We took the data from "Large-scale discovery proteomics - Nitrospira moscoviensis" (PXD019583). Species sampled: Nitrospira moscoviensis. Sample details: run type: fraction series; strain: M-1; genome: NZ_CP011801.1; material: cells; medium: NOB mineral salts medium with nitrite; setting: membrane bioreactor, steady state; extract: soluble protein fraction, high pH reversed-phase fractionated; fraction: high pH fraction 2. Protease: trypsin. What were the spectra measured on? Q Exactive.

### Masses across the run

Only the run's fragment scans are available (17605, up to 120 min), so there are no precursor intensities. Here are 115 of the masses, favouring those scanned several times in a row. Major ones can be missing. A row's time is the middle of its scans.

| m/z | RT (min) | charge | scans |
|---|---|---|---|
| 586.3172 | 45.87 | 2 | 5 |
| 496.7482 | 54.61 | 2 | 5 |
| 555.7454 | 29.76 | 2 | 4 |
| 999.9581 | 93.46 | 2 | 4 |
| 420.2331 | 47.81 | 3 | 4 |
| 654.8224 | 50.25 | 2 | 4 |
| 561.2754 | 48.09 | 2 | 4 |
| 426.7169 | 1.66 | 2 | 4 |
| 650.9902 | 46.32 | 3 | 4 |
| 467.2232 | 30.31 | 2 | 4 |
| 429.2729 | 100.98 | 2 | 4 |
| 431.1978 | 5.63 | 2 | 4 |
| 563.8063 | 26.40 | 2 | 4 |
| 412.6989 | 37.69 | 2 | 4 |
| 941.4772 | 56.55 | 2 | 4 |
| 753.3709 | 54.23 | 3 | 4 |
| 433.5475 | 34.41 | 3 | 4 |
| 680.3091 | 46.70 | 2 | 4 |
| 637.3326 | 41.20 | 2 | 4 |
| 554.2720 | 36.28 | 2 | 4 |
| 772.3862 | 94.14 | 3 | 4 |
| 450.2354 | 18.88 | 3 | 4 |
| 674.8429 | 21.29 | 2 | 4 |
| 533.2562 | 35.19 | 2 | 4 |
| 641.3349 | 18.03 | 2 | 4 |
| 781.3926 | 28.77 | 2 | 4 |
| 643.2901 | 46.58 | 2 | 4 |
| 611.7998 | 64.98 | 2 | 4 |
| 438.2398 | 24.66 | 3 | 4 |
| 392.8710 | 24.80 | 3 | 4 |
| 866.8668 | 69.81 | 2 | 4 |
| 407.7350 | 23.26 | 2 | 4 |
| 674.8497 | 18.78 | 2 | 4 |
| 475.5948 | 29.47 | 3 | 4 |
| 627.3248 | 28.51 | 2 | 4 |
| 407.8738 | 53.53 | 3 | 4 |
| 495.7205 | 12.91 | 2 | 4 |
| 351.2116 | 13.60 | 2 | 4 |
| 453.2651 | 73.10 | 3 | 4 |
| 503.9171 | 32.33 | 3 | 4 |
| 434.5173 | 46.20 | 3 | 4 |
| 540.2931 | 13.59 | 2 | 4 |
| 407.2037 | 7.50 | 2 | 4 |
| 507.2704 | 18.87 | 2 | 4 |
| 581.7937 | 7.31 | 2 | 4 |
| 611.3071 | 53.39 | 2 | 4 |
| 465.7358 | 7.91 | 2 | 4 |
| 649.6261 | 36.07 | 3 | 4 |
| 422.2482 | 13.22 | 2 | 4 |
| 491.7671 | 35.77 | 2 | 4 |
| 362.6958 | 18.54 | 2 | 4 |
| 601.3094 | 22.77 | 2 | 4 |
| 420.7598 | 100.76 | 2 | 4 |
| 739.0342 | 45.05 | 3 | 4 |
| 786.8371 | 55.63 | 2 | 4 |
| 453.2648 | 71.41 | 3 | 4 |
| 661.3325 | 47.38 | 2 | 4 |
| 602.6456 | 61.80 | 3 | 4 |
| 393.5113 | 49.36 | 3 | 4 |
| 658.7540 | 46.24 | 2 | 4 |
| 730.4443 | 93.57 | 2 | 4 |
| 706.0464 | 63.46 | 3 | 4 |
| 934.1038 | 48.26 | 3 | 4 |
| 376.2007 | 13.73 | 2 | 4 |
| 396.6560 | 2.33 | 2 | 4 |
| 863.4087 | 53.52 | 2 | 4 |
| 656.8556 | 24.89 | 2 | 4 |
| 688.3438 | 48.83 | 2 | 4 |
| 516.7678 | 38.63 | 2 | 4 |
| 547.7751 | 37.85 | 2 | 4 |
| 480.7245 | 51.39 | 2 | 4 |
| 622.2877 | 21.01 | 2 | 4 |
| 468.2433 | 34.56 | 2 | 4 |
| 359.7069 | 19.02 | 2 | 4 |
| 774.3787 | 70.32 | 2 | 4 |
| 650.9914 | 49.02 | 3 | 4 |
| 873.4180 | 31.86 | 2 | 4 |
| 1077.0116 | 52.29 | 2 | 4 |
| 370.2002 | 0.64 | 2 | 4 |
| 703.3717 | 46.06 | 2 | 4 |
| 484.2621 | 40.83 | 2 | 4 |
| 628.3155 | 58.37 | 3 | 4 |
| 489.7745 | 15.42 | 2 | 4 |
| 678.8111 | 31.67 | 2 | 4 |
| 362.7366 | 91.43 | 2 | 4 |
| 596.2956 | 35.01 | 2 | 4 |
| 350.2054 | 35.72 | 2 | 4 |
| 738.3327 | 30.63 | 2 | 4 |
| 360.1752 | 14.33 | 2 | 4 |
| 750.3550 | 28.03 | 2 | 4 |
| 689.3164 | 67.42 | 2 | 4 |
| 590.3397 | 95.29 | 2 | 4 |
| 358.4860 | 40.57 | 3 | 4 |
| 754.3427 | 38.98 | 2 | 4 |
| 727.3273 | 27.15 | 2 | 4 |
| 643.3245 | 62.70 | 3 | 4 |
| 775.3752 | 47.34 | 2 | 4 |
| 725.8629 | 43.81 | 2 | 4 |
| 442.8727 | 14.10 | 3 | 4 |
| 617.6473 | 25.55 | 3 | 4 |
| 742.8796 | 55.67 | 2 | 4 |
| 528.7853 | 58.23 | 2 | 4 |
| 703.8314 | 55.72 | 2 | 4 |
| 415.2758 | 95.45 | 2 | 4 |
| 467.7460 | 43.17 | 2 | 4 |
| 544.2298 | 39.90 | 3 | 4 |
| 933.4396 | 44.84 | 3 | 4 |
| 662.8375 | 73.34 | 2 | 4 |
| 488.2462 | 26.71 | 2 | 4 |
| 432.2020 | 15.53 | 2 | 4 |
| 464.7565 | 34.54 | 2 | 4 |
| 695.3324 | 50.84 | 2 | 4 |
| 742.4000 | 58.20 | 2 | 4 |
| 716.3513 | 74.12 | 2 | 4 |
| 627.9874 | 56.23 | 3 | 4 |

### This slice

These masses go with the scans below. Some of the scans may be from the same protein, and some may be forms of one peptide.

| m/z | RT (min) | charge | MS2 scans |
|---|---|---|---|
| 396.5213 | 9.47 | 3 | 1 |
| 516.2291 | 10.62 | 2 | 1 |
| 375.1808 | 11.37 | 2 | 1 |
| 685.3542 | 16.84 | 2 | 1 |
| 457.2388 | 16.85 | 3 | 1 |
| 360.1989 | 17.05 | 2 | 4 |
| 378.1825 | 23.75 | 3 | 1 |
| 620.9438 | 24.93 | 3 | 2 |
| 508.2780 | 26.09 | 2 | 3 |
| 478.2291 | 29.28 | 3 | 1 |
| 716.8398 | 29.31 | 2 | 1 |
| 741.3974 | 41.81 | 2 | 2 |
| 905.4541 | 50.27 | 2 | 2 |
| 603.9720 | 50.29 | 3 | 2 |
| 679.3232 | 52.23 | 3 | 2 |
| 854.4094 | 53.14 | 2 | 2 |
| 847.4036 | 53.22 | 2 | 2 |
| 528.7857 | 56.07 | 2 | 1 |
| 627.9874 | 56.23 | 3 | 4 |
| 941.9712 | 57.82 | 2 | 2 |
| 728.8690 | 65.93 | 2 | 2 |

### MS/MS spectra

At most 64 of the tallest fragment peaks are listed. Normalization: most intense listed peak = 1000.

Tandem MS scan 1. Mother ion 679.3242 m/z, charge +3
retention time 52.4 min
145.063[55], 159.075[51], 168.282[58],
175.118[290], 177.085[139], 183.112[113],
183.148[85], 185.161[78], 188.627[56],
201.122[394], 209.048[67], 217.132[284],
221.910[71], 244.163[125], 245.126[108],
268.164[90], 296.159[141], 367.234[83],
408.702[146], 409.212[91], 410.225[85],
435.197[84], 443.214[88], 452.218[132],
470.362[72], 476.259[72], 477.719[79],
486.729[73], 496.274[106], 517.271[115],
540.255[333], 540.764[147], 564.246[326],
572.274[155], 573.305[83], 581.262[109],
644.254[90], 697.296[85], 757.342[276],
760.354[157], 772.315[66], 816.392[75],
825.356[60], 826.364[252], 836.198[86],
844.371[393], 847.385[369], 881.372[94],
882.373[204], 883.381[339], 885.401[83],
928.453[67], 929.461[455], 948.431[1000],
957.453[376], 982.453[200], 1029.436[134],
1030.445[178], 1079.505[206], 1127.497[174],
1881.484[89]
Matches:
  DGRIEADSLPPIGAHAGDSSA 90%
What each peak is:
ion	m/z
a2	145.063
y2-H2O	159.075
y2	177.085
int. PIG	268.164
int. PIGAH	476.259
y12++	540.255
y7	644.254
b7	757.342
y9	772.315
b8-H2O	826.364
b8	844.371
y10	885.401
a9	929.461
b9	957.453
y11	982.453
y12	1079.505

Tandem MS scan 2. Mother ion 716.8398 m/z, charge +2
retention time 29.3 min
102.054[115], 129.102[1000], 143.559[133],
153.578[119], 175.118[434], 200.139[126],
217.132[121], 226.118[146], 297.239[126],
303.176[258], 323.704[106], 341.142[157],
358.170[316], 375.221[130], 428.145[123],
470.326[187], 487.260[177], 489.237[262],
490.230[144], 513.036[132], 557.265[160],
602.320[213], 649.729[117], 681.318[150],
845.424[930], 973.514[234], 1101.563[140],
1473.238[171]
Matches:
  SDEGAKGWIGEQR 99%
What each peak is:
ion	m/z
immonium E	102.054
y1	175.118
int. AK	200.139
y2	303.176
y8++	487.260
y4	489.237
y5	602.320
y7	845.424
y8	973.514
y10	1101.563

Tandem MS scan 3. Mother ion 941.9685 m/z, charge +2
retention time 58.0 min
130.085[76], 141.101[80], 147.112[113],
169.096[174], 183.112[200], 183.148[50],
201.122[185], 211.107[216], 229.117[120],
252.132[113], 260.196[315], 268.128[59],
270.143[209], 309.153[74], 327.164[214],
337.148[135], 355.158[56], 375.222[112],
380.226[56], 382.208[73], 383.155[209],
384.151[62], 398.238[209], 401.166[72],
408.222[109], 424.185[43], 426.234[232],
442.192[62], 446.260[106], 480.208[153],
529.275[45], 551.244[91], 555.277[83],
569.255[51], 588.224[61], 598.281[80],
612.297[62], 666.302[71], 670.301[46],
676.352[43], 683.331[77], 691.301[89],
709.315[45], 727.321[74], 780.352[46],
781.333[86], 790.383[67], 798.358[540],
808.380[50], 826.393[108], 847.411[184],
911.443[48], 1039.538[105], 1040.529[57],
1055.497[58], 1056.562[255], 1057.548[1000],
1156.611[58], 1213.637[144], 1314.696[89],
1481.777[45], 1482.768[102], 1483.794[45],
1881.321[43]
Matches:
  EVGDPATGVPIGNTEAN[Deamidated]LK 99%
What each peak is:
ion	m/z
y1-NH3	130.085
int. PA-CO	141.101
y1	147.112
int. PA	169.096
a2	201.122
b2-H2O	211.107
b2	229.117
int. PAT-H2O	252.132
y2	260.196
b3-H2O	268.128
int. PAT	270.143
int. PATG	327.164
y3	375.222
int. PIGN	382.208
b4-H2O	383.155
b4	401.166
int. PATGV	426.234
y4	446.260
b5-H2O	480.208
y10++	529.275
b6-H2O	551.244
b6	569.255
int. PIGNTE	612.297
b7	670.301
y6	676.352
b8-H2O	709.315
b8	727.321
y7	790.383
b9-H2O	808.380
b9	826.393
y8	847.411
y10-H2O	1039.538
y10-NH3	1040.529
y10	1057.548
y11	1156.611
y12	1213.637
y13	1314.696
y15	1482.768

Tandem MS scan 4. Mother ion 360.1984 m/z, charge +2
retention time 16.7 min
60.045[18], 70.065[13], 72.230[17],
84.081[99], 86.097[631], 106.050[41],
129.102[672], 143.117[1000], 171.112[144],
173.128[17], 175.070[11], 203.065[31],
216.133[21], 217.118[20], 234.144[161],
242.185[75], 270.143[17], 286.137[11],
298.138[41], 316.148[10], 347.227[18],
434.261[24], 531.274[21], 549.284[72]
Matches:
  GLDSLKS 99%
What each peak is:
ion	m/z
immonium S	60.045
immonium K-NH3	84.081
immonium L/I	86.097
y1	106.050
a2	143.117
b2	171.112
int. DS-CO	175.070
int. DS	203.065
y2-H2O	216.133
y2-NH3	217.118
y2	234.144
int. LK	242.185
b3	286.137
int. LDS-H2O	298.138
int. LDS	316.148
y3	347.227
y4	434.261
y5-H2O	531.274
y5	549.284

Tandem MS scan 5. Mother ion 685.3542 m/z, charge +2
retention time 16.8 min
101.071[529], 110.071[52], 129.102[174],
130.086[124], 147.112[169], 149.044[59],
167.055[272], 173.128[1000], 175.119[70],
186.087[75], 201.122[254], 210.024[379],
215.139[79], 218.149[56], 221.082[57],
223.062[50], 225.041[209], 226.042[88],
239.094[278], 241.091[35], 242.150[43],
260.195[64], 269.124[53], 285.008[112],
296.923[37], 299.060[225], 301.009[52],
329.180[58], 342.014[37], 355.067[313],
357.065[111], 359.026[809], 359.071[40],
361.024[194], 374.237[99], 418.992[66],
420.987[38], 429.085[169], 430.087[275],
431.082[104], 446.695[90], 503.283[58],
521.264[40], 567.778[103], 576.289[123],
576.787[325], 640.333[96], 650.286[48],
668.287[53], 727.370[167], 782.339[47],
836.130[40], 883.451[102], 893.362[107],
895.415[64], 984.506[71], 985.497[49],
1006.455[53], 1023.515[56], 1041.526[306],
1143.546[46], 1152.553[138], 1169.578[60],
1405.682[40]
Matches:
  SLQGTK[Formyl]SHENLK 90%
What each peak is:
ion	m/z
immonium Q	101.071
immonium H	110.071
y1-H2O	129.102
y1-NH3	130.086
y1	147.112
a2	173.128
b2	201.122
y2	260.195
b3	329.180
y3	374.237
y4	503.283
y9++	521.264
y10-H2O++	576.289
y10-NH3++	576.787
y5	640.333
y6	727.370
y7	883.451
y8	984.506
y9-H2O	1023.515
y9	1041.526
y10-NH3	1152.553
y10	1169.578

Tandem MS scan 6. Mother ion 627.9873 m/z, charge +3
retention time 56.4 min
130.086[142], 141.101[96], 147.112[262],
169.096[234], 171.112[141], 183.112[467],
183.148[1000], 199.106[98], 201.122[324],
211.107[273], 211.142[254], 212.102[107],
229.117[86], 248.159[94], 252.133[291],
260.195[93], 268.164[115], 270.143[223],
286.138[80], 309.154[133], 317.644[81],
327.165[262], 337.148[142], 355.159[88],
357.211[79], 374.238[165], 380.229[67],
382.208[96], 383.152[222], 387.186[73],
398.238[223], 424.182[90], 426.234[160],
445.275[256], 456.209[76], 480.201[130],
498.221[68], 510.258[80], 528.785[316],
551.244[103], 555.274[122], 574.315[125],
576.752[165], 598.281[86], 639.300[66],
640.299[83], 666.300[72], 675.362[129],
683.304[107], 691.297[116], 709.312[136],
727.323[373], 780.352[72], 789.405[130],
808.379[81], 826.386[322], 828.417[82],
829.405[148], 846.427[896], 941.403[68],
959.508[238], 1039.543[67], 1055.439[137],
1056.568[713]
Against scan 3, the neutral mass is about 0.98 Da lighter. Shared peaks include scan 3's b2, b8, b9, y1 and y2. Shifted by that mass: scan 3's y3 to 374.238, y4 to 445.275, y6 to 675.362, y7 to 789.405, y8 to 846.427.
Matches:
  EVGDPATGVPIGNTEANLK 99%
What each peak is:
ion	m/z
y1-NH3	130.086
int. PA-CO	141.101
y1	147.112
int. PA	169.096
int. IG	171.112
int. PI-CO	183.148
a2	201.122
b2-H2O	211.107
int. PI	211.142
b2	229.117
int. PAT-H2O	252.133
y2	260.195
int. PIG	268.164
int. PAT	270.143
b3	286.138
int. PATG	327.165
y3-NH3	357.211
y3	374.238
int. PIGN	382.208
b4-H2O	383.152
int. PATGV	426.234
y4	445.275
b5	498.221
y10++	528.785
b6-H2O	551.244
y5	574.315
y6	675.362
b8-H2O	709.312
b8	727.323
y7	789.405
b9-H2O	808.379
b9	826.386
y8-H2O	828.417
y8-NH3	829.405
y8	846.427
y9	959.508
y10-NH3	1039.543
y10	1056.568

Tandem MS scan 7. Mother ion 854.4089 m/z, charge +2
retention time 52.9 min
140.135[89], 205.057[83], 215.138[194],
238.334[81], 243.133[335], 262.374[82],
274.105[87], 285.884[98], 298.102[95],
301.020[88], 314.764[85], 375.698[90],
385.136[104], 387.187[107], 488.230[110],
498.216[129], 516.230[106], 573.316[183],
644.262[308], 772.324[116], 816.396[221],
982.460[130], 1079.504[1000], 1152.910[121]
Relative to scan 1, the neutral mass is about 328.15 Da lighter. Shared peaks include scan 1's y7, y9, y11 and y12. Shifted by that mass: scan 1's b8 to 516.230 (b5 here).
Matches:
  IEADSLPPIGAHAGDSSA 90%
What each peak is:
ion	m/z
a2	215.138
b2	243.133
int. ADS	274.105
int. ADSL	387.187
b5-H2O	498.216
b5	516.230
int. PPIGAH	573.316
y7	644.262
y9	772.324
y11	982.460
y12	1079.504

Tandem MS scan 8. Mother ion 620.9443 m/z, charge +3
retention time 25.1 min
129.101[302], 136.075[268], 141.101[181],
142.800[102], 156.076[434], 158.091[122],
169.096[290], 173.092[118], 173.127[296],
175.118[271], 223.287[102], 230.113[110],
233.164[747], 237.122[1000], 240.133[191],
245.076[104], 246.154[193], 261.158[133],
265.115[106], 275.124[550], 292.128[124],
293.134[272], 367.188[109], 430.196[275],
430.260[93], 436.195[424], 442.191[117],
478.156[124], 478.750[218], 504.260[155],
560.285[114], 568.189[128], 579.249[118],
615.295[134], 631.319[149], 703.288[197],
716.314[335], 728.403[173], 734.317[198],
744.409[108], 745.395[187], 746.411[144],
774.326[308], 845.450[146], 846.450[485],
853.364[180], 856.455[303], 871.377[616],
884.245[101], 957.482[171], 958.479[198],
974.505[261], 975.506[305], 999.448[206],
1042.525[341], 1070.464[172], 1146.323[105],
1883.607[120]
Matches:
  FLQGDETAGAPAASDHHH 99%
What each peak is:
ion	m/z
y1	156.076
int. TAG	230.113
a2	233.164
int. APA	240.133
b2	261.158
y2-H2O	275.124
y2	293.134
y3	430.196
y8++	436.195
int. PAASD	442.191
int. PAASDH	579.249
y6	703.288
y7	774.326
y8-H2O	853.364
y8	871.377
y10	999.448
y11	1070.464

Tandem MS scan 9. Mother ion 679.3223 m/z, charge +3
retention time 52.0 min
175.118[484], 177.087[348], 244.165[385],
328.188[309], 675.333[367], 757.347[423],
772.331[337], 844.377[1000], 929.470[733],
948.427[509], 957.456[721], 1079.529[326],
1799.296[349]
Same precursor as scan 1 and at about the same time. Recurring here: scan 1's b7, b8, b9, y2, y9 and y12.
Matches:
  DGRIEADSLPPIGAHAGDSSA 90%
What each peak is:
ion	m/z
y2	177.087
b7	757.347
y9	772.331
b8	844.377
a9	929.470
b9	957.456
y12	1079.529

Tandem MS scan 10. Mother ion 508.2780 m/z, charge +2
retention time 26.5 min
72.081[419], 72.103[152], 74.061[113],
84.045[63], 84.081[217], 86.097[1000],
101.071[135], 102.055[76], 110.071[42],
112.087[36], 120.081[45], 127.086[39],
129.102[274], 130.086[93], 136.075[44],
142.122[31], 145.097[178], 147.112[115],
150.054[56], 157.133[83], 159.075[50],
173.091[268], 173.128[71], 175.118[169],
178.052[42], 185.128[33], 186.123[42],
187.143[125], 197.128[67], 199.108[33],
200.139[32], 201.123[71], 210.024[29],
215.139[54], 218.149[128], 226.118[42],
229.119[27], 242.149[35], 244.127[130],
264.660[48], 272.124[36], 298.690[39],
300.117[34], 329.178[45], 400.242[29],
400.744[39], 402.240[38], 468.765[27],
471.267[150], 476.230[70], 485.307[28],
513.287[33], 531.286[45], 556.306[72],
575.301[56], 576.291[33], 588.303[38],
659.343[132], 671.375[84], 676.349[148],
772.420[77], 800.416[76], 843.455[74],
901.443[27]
Matches:
  TAAIQELNR 99%
What each peak is:
ion	m/z
a1	74.061
immonium E-H2O	84.045
immonium L/I	86.097
immonium Q	101.071
immonium E	102.055
immonium R-NH3	112.087
a2	145.097
b2	173.091
y1	175.118
b3-H2O	226.118
b3	244.127
y3	402.240
y4	531.286
y5	659.343
y6	772.420
y7	843.455

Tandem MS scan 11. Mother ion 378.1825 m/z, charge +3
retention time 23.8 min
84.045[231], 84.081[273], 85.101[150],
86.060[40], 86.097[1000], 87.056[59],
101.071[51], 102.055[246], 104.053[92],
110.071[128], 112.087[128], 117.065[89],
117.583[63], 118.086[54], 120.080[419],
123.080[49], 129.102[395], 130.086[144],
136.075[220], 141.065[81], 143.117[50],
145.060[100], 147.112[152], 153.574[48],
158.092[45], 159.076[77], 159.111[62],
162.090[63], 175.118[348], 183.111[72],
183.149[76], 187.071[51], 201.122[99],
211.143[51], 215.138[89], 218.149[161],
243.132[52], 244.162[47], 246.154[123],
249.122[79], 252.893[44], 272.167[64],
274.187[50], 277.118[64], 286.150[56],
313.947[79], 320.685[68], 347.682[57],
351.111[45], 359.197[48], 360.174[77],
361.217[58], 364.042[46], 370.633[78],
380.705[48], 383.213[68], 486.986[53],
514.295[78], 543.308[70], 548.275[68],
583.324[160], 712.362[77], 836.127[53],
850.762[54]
Matches:
  SGEFESLHAR 99%
What each peak is:
ion	m/z
immonium E-H2O	84.045
immonium L/I	86.097
immonium E	102.055
immonium H	110.071
immonium R-NH3	112.087
a2	117.065
immonium F	120.080
b2	145.060
y1-NH3	158.092
y1	175.118
y2	246.154
y6-H2O++	347.682
y3	383.213
y5	583.324
y6	712.362

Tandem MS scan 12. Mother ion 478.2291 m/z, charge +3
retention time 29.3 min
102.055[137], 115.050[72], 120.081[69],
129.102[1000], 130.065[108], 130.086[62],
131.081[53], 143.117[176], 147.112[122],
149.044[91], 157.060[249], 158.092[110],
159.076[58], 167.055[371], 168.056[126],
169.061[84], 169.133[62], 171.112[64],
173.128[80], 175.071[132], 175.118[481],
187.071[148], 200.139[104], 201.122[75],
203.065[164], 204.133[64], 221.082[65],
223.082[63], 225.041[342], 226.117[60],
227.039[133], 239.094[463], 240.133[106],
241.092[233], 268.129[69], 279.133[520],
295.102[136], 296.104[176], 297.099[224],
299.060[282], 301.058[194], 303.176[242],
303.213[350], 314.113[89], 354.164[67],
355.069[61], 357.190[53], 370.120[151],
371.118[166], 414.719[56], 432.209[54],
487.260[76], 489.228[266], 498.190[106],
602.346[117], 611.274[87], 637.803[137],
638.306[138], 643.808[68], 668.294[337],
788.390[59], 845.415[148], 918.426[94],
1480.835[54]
The same neutral mass as scan 2, in a different charge state and at about the same time. Recurring here: scan 2's y1, y2, y7 and y8++.
Matches:
  SDEGAKGWIGEQR 99%
What each peak is:
ion	m/z
immonium E	102.055
y1-NH3	158.092
a2	175.071
y1	175.118
b2	203.065
y2	303.176
b4-H2O	371.118
y3	432.209
y8++	487.260
y6	788.390
y7	845.415

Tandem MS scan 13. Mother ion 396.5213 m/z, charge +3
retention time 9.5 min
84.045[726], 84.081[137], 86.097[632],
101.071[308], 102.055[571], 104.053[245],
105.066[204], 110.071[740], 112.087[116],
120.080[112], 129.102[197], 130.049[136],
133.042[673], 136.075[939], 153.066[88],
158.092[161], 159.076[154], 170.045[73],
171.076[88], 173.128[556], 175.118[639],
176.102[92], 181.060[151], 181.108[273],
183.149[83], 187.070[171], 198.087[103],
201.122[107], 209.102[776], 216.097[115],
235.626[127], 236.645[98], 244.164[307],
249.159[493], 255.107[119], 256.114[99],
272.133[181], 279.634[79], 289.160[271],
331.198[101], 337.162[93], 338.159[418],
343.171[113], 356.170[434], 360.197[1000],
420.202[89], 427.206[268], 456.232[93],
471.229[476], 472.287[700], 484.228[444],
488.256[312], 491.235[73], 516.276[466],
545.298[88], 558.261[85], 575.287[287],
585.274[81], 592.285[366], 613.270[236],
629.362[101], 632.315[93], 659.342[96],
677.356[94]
Matches:
  HAFAGESQANR 99%
What each peak is:
ion	m/z
immonium E-H2O	84.045
immonium Q	101.071
immonium E	102.055
immonium H	110.071
immonium R-NH3	112.087
immonium F	120.080
y1-NH3	158.092
int. GE-CO	159.076
y1	175.118
a2	181.108
int. GE	187.070
int. SQ-H2O	198.087
b2	209.102
int. SQ	216.097
y2-NH3	272.133
y5-NH3++	279.634
y2	289.160
b3-H2O	338.159
y3-NH3	343.171
b3	356.170
y3	360.197
b4	427.206
a5	456.232
y4-NH3	471.229
b5	484.228
y4	488.256
y5-NH3	558.261
y5	575.287
a6	585.274
b6	613.270

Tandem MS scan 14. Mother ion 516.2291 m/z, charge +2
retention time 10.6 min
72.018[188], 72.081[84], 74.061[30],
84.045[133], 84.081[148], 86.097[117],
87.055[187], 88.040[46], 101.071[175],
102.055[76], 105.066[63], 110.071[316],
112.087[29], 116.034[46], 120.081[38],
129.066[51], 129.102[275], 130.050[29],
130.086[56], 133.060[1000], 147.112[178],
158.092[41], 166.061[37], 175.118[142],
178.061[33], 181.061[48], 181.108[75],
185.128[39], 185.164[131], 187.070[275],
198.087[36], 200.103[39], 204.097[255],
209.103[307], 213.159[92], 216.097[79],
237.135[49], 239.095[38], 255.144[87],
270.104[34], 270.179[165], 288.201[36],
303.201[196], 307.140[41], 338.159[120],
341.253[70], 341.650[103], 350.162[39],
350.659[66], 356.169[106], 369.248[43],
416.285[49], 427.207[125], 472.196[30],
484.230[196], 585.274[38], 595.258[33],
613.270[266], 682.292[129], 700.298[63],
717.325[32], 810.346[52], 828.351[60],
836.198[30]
Relative to scan 13, the neutral mass is about 156.10 Da lighter. Recurring here: scan 13's b2, b3, b4, b5 and b6. Moved by the same mass: that scan's y2 to 133.060 (y1 here), y3 to 204.097 (y2 here).
Matches:
  HAFAGESQAN 99%
What each peak is:
ion	m/z
immonium E-H2O	84.045
immonium N	87.055
immonium Q	101.071
immonium E	102.055
immonium H	110.071
y1-NH3	116.034
immonium F	120.081
int. AG	129.066
y1	133.060
a2	181.108
y2-NH3	187.070
int. SQ-H2O	198.087
int. QA	200.103
y2	204.097
b2	209.103
int. SQ	216.097
b6++	307.140
b3-H2O	338.159
b7-H2O++	341.650
b7++	350.659
b3	356.169
b4	427.207
b5	484.230
a6	585.274
b6-H2O	595.258
b6	613.270
b7-H2O	682.292
b7	700.298
b8-H2O	810.346
b8	828.351

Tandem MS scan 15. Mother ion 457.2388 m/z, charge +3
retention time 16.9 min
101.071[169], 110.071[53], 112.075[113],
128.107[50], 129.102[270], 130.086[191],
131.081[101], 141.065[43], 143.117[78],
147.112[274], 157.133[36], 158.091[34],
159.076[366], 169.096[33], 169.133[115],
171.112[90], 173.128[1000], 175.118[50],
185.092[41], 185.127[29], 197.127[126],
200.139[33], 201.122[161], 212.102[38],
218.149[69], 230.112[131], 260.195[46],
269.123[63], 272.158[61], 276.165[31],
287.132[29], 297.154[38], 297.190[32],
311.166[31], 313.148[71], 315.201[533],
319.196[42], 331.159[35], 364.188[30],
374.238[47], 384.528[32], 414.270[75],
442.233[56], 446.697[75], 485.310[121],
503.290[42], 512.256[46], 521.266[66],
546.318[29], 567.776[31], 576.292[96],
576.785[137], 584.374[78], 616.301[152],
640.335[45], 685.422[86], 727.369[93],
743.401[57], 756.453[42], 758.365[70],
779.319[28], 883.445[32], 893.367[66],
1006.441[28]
The same neutral mass as scan 5, at another charge and at about the same time. The peaks in common include scan 5's b2, y1, y2, y3, y5, y6 and y9++.
Matches:
  SLQGTK[Formyl]SHENLK 90%
What each peak is:
ion	m/z
immonium Q	101.071
immonium H	110.071
y1-H2O	129.102
y1-NH3	130.086
y1	147.112
a2	173.128
b2	201.122
y2	260.195
int. QGT-H2O	269.123
int. QGT	287.132
b3-H2O	311.166
y6++	364.188
y3	374.238
y7++	442.233
y9++	521.266
y10-H2O++	576.292
y10-NH3++	576.785
y5	640.335
y6	727.369

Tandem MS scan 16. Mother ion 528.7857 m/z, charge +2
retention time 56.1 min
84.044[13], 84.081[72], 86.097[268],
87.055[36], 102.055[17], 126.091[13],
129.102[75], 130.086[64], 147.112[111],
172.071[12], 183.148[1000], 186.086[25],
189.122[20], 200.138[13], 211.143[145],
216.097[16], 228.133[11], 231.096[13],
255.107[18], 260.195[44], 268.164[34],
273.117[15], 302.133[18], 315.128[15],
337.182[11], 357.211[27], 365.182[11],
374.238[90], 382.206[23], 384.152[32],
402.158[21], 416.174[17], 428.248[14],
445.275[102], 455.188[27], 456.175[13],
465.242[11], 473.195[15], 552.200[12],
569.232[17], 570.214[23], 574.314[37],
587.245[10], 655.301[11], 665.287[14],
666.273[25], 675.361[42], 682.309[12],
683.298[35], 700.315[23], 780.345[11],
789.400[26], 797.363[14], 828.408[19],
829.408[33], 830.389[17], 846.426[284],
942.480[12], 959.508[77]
Relative to scan 6, the neutral mass is about 825.38 Da lighter. Recurring here: that scan's y2, y3, y4, y5, y6, y7, y8 and y9.
Matches:
  PIGNTEANLK 99%
What each peak is:
ion	m/z
immonium E-H2O	84.044
immonium K-NH3	84.081
immonium L/I	86.097
immonium N	87.055
immonium E	102.055
y1-H2O	129.102
y1-NH3	130.086
y1	147.112
int. GN	172.071
a2	183.148
int. AN	186.086
int. NL-CO	200.138
b2	211.143
int. NT	216.097
int. NL	228.133
int. TE	231.096
int. GNT-H2O	255.107
y2	260.195
b3	268.164
int. GNT	273.117
int. TEA	302.133
int. EAN	315.128
y3-NH3	357.211
b4-NH3	365.182
y3	374.238
b4	382.206
int. GNTE	402.158
int. NTEA	416.174
y4-NH3	428.248
y4	445.275
b5-H2O	465.242
y5	574.314
y6	675.361
b8-NH3	780.345
y7	789.400
b8	797.363
y8-H2O	828.408
y8-NH3	829.408
y8	846.426
y9-NH3	942.480
y9	959.508

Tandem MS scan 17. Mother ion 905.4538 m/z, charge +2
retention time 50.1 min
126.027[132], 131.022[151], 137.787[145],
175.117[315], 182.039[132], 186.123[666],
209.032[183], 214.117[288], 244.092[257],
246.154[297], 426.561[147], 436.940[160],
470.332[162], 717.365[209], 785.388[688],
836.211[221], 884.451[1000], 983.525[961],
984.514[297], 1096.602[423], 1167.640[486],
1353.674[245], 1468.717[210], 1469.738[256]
Matches:
  NVQDGEAIVVAQNPEAR 99%
What each peak is:
ion	m/z
y1	175.117
a2	186.123
b2	214.117
int. QD	244.092
y2	246.154
y7	785.388
y8	884.451
y9	983.525
y10	1096.602
y11	1167.640
y14	1468.717

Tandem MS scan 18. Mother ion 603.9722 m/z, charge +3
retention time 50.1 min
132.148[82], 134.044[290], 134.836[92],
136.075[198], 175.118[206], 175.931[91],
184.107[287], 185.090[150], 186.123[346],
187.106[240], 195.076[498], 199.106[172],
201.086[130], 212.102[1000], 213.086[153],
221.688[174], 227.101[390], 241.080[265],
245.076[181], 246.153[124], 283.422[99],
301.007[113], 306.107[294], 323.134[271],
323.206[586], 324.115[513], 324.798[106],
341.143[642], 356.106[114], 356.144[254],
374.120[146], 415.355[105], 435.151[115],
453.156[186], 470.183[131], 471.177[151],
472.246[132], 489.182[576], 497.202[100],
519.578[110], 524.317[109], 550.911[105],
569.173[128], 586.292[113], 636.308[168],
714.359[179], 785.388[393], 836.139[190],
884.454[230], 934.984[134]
The same neutral mass as scan 17, at another charge and at about the same time. The peaks in common include scan 17's y1, y2, y7 and y8.
Matches:
  NVQDGEAIVVAQNPEAR 90%
What each peak is:
ion	m/z
y1	175.118
a2	186.123
y2	246.153
y4	472.246
b5-NH3	497.202
y5	586.292
y6	714.359
y7	785.388
y8	884.454

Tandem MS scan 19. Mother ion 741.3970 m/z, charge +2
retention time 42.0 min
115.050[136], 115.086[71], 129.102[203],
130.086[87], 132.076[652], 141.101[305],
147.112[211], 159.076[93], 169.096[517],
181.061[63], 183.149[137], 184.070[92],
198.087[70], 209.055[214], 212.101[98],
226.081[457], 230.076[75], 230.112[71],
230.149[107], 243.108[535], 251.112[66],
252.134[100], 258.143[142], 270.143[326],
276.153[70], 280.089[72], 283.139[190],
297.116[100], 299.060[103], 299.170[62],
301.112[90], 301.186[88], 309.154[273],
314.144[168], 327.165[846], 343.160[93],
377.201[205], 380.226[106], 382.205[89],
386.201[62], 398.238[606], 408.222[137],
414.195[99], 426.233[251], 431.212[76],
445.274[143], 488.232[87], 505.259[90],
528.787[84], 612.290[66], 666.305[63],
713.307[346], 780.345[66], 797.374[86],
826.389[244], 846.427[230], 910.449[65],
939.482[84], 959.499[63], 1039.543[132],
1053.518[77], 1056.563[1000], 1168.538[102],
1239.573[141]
Against scan 6, the neutral mass is about 400.16 Da lighter. Recurring here: scan 6's y1, y4, y8, y10 and y10++. Moved by the same mass: that scan's b8 to 327.165 (b4 here), b9 to 426.233 (b5 here).
Matches:
  PATGVPIGNTEANLK 99%
What each peak is:
ion	m/z
y1-H2O	129.102
y1-NH3	130.086
a2	141.101
y1	147.112
int. TG	159.076
b2	169.096
int. ATG-H2O	212.101
int. ATG	230.112
b3-H2O	252.134
int. TGV	258.143
b3	270.143
a4	299.170
b4-H2O	309.154
b4	327.165
int. PIGN	382.205
y7-H2O++	386.201
a5	398.238
b5-H2O	408.222
b5	426.233
y4	445.274
y10++	528.787
y8	846.427
y10-NH3	1039.543
y10	1056.563

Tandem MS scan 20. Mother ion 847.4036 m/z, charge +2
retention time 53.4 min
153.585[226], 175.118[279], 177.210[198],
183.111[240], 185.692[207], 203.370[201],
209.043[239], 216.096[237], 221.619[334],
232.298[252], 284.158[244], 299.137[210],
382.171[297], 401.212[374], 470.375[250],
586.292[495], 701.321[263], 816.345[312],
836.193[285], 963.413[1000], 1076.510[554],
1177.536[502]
Matches:
  VTTNTTLFDDANPER 99%
What each peak is:
ion	m/z
y1	175.118
b2-H2O	183.111
int. TN	216.096
b3-H2O	284.158
y3	401.212
y5	586.292
y6	701.321
y7	816.345
y8	963.413
y10	1177.536

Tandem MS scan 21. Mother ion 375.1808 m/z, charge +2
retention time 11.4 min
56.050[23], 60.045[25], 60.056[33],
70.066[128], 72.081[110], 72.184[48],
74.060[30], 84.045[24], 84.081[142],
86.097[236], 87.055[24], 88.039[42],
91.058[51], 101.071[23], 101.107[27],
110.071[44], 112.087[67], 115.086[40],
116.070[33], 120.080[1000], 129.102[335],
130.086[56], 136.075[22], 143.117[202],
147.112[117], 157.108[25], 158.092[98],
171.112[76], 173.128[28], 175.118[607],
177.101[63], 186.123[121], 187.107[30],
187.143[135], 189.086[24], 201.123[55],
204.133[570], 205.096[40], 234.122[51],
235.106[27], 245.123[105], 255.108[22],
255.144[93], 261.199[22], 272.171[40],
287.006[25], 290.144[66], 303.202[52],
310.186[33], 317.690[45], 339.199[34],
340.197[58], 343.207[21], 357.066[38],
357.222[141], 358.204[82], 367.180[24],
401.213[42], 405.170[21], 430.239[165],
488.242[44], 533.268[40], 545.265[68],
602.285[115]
Matches:
  FGDSAPR 99%
What each peak is:
ion	m/z
immonium S	60.045
immonium P	70.066
immonium D	88.039
immonium R-NH3	112.087
immonium F	120.080
y1-H2O	157.108
y1-NH3	158.092
y1	175.118
a2	177.101
b2	205.096
y2-NH3	255.144
y2	272.171
y3	343.207
y4	430.239
y5	545.265
y6	602.285

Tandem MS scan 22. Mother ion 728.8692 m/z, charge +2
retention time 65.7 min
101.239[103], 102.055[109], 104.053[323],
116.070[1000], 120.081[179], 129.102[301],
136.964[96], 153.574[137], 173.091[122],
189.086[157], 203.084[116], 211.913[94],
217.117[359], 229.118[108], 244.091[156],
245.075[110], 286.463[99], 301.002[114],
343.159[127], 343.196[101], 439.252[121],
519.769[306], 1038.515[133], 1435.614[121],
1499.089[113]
Matches:
  QDVKPILDEMATP 75%
What each peak is:
ion	m/z
immonium E	102.055
immonium M	104.053
y1	116.070
int. AT	173.091
int. MA	203.084
y2	217.117
int. LD	229.118
b2	244.091
int. DE	245.075
b3	343.159
int. DVK	343.196
int. PILD	439.252
b9++	519.769

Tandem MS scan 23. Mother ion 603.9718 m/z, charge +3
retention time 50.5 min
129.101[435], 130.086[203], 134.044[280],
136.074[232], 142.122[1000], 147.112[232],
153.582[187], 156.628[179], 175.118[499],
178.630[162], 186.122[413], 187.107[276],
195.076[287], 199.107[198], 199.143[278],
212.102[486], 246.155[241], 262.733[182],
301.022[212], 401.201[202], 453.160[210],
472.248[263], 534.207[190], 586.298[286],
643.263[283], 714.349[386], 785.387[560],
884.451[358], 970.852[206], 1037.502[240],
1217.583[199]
The same neutral mass as scan 17, at another charge and at about the same time. Recurring here: scan 17's y1, y2, y7 and y8.
Matches:
  NVQDGEAIVVAQNPEAR 99%
What each peak is:
ion	m/z
y1	175.118
a2	186.122
y2	246.155
y4	472.248
b6	643.263
y6	714.349
y7	785.387
y8	884.451

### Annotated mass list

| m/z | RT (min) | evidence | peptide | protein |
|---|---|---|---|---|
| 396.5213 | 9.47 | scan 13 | HAFAGESQANR | rbr |
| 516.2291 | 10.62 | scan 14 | HAFAGESQAN | rbr |
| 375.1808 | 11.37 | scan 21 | FGDSAPR | Bifunctional IPC transferase and DIPP synthase (A0A0K2G7U2) |
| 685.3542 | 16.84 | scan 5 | SLQGTK[Formyl]SHENLK | rbr |
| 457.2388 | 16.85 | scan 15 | SLQGTK[Formyl]SHENLK | rbr |
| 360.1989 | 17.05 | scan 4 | GLDSLKS | rbr |
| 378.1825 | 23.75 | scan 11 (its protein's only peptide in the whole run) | SGEFESLHAR | asparagine synthase (glutamine-hydrolyzing) (A0A0K2GD31) (rests on one peptide) |
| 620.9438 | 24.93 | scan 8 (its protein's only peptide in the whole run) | FLQGDETAGAPAASDHHH | Putative Cytochrome c (A0A0K2G829) (rests on one peptide) |
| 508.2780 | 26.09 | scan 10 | TAAIQELNR | mdmC |
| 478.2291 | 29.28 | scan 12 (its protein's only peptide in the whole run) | SDEGAKGWIGEQR | Uncharacterized protein (A0A0K2GA59) (rests on one peptide) |
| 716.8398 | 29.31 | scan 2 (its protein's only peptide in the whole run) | SDEGAKGWIGEQR | Uncharacterized protein (A0A0K2GA59) (rests on one peptide) |
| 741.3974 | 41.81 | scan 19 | PATGVPIGNTEANLK | rbr |
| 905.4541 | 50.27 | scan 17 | NVQDGEAIVVAQNPEAR | Bifunctional IPC transferase and DIPP synthase (A0A0K2G7U2) |
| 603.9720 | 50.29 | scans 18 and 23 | NVQDGEAIVVAQNPEAR | Bifunctional IPC transferase and DIPP synthase (A0A0K2G7U2) |
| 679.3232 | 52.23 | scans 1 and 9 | DGRIEADSLPPIGAHAGDSSA | ybbA |
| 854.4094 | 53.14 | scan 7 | IEADSLPPIGAHAGDSSA | ybbA |
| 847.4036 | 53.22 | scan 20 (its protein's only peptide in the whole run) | VTTNTTLFDDANPER | Radical SAM protein (A0A0K2G8I2) (rests on one peptide) |
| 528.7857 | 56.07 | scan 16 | PIGNTEANLK | rbr |
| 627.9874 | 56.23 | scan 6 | EVGDPATGVPIGNTEANLK | rbr |
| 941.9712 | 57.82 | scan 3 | EVGDPATGVPIGNTEAN[Deamidated]LK | rbr |
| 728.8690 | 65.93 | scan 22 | QDVKPILDEMATP (uncertain) | Uncharacterized protein (A0A0K2G8E1), if the peptide is right |

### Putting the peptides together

- Scans 1, 7 and 9: 2 peptides of Putative transporter subunit: ATP-binding component of ABC superfamily (ybbA, A0A0K2G6Z6). These scans cover residues 214-234 of its 234 residues.
- Scans 3, 4, 5, 6, 13, 14, 15, 16 and 19: 7 peptides of Rubrerythrin (rbr, A0A0K2GJA4). These scans cover residues 4-26, 67-85 and 135-141 of its 141 residues.
- Scans 17, 18, 21 and 23: 2 peptides of Bifunctional IPC transferase and DIPP synthase (NITMOv2_0605, A0A0K2G7U2). These scans cover residues 137-153 and 179-185 of its 478 residues.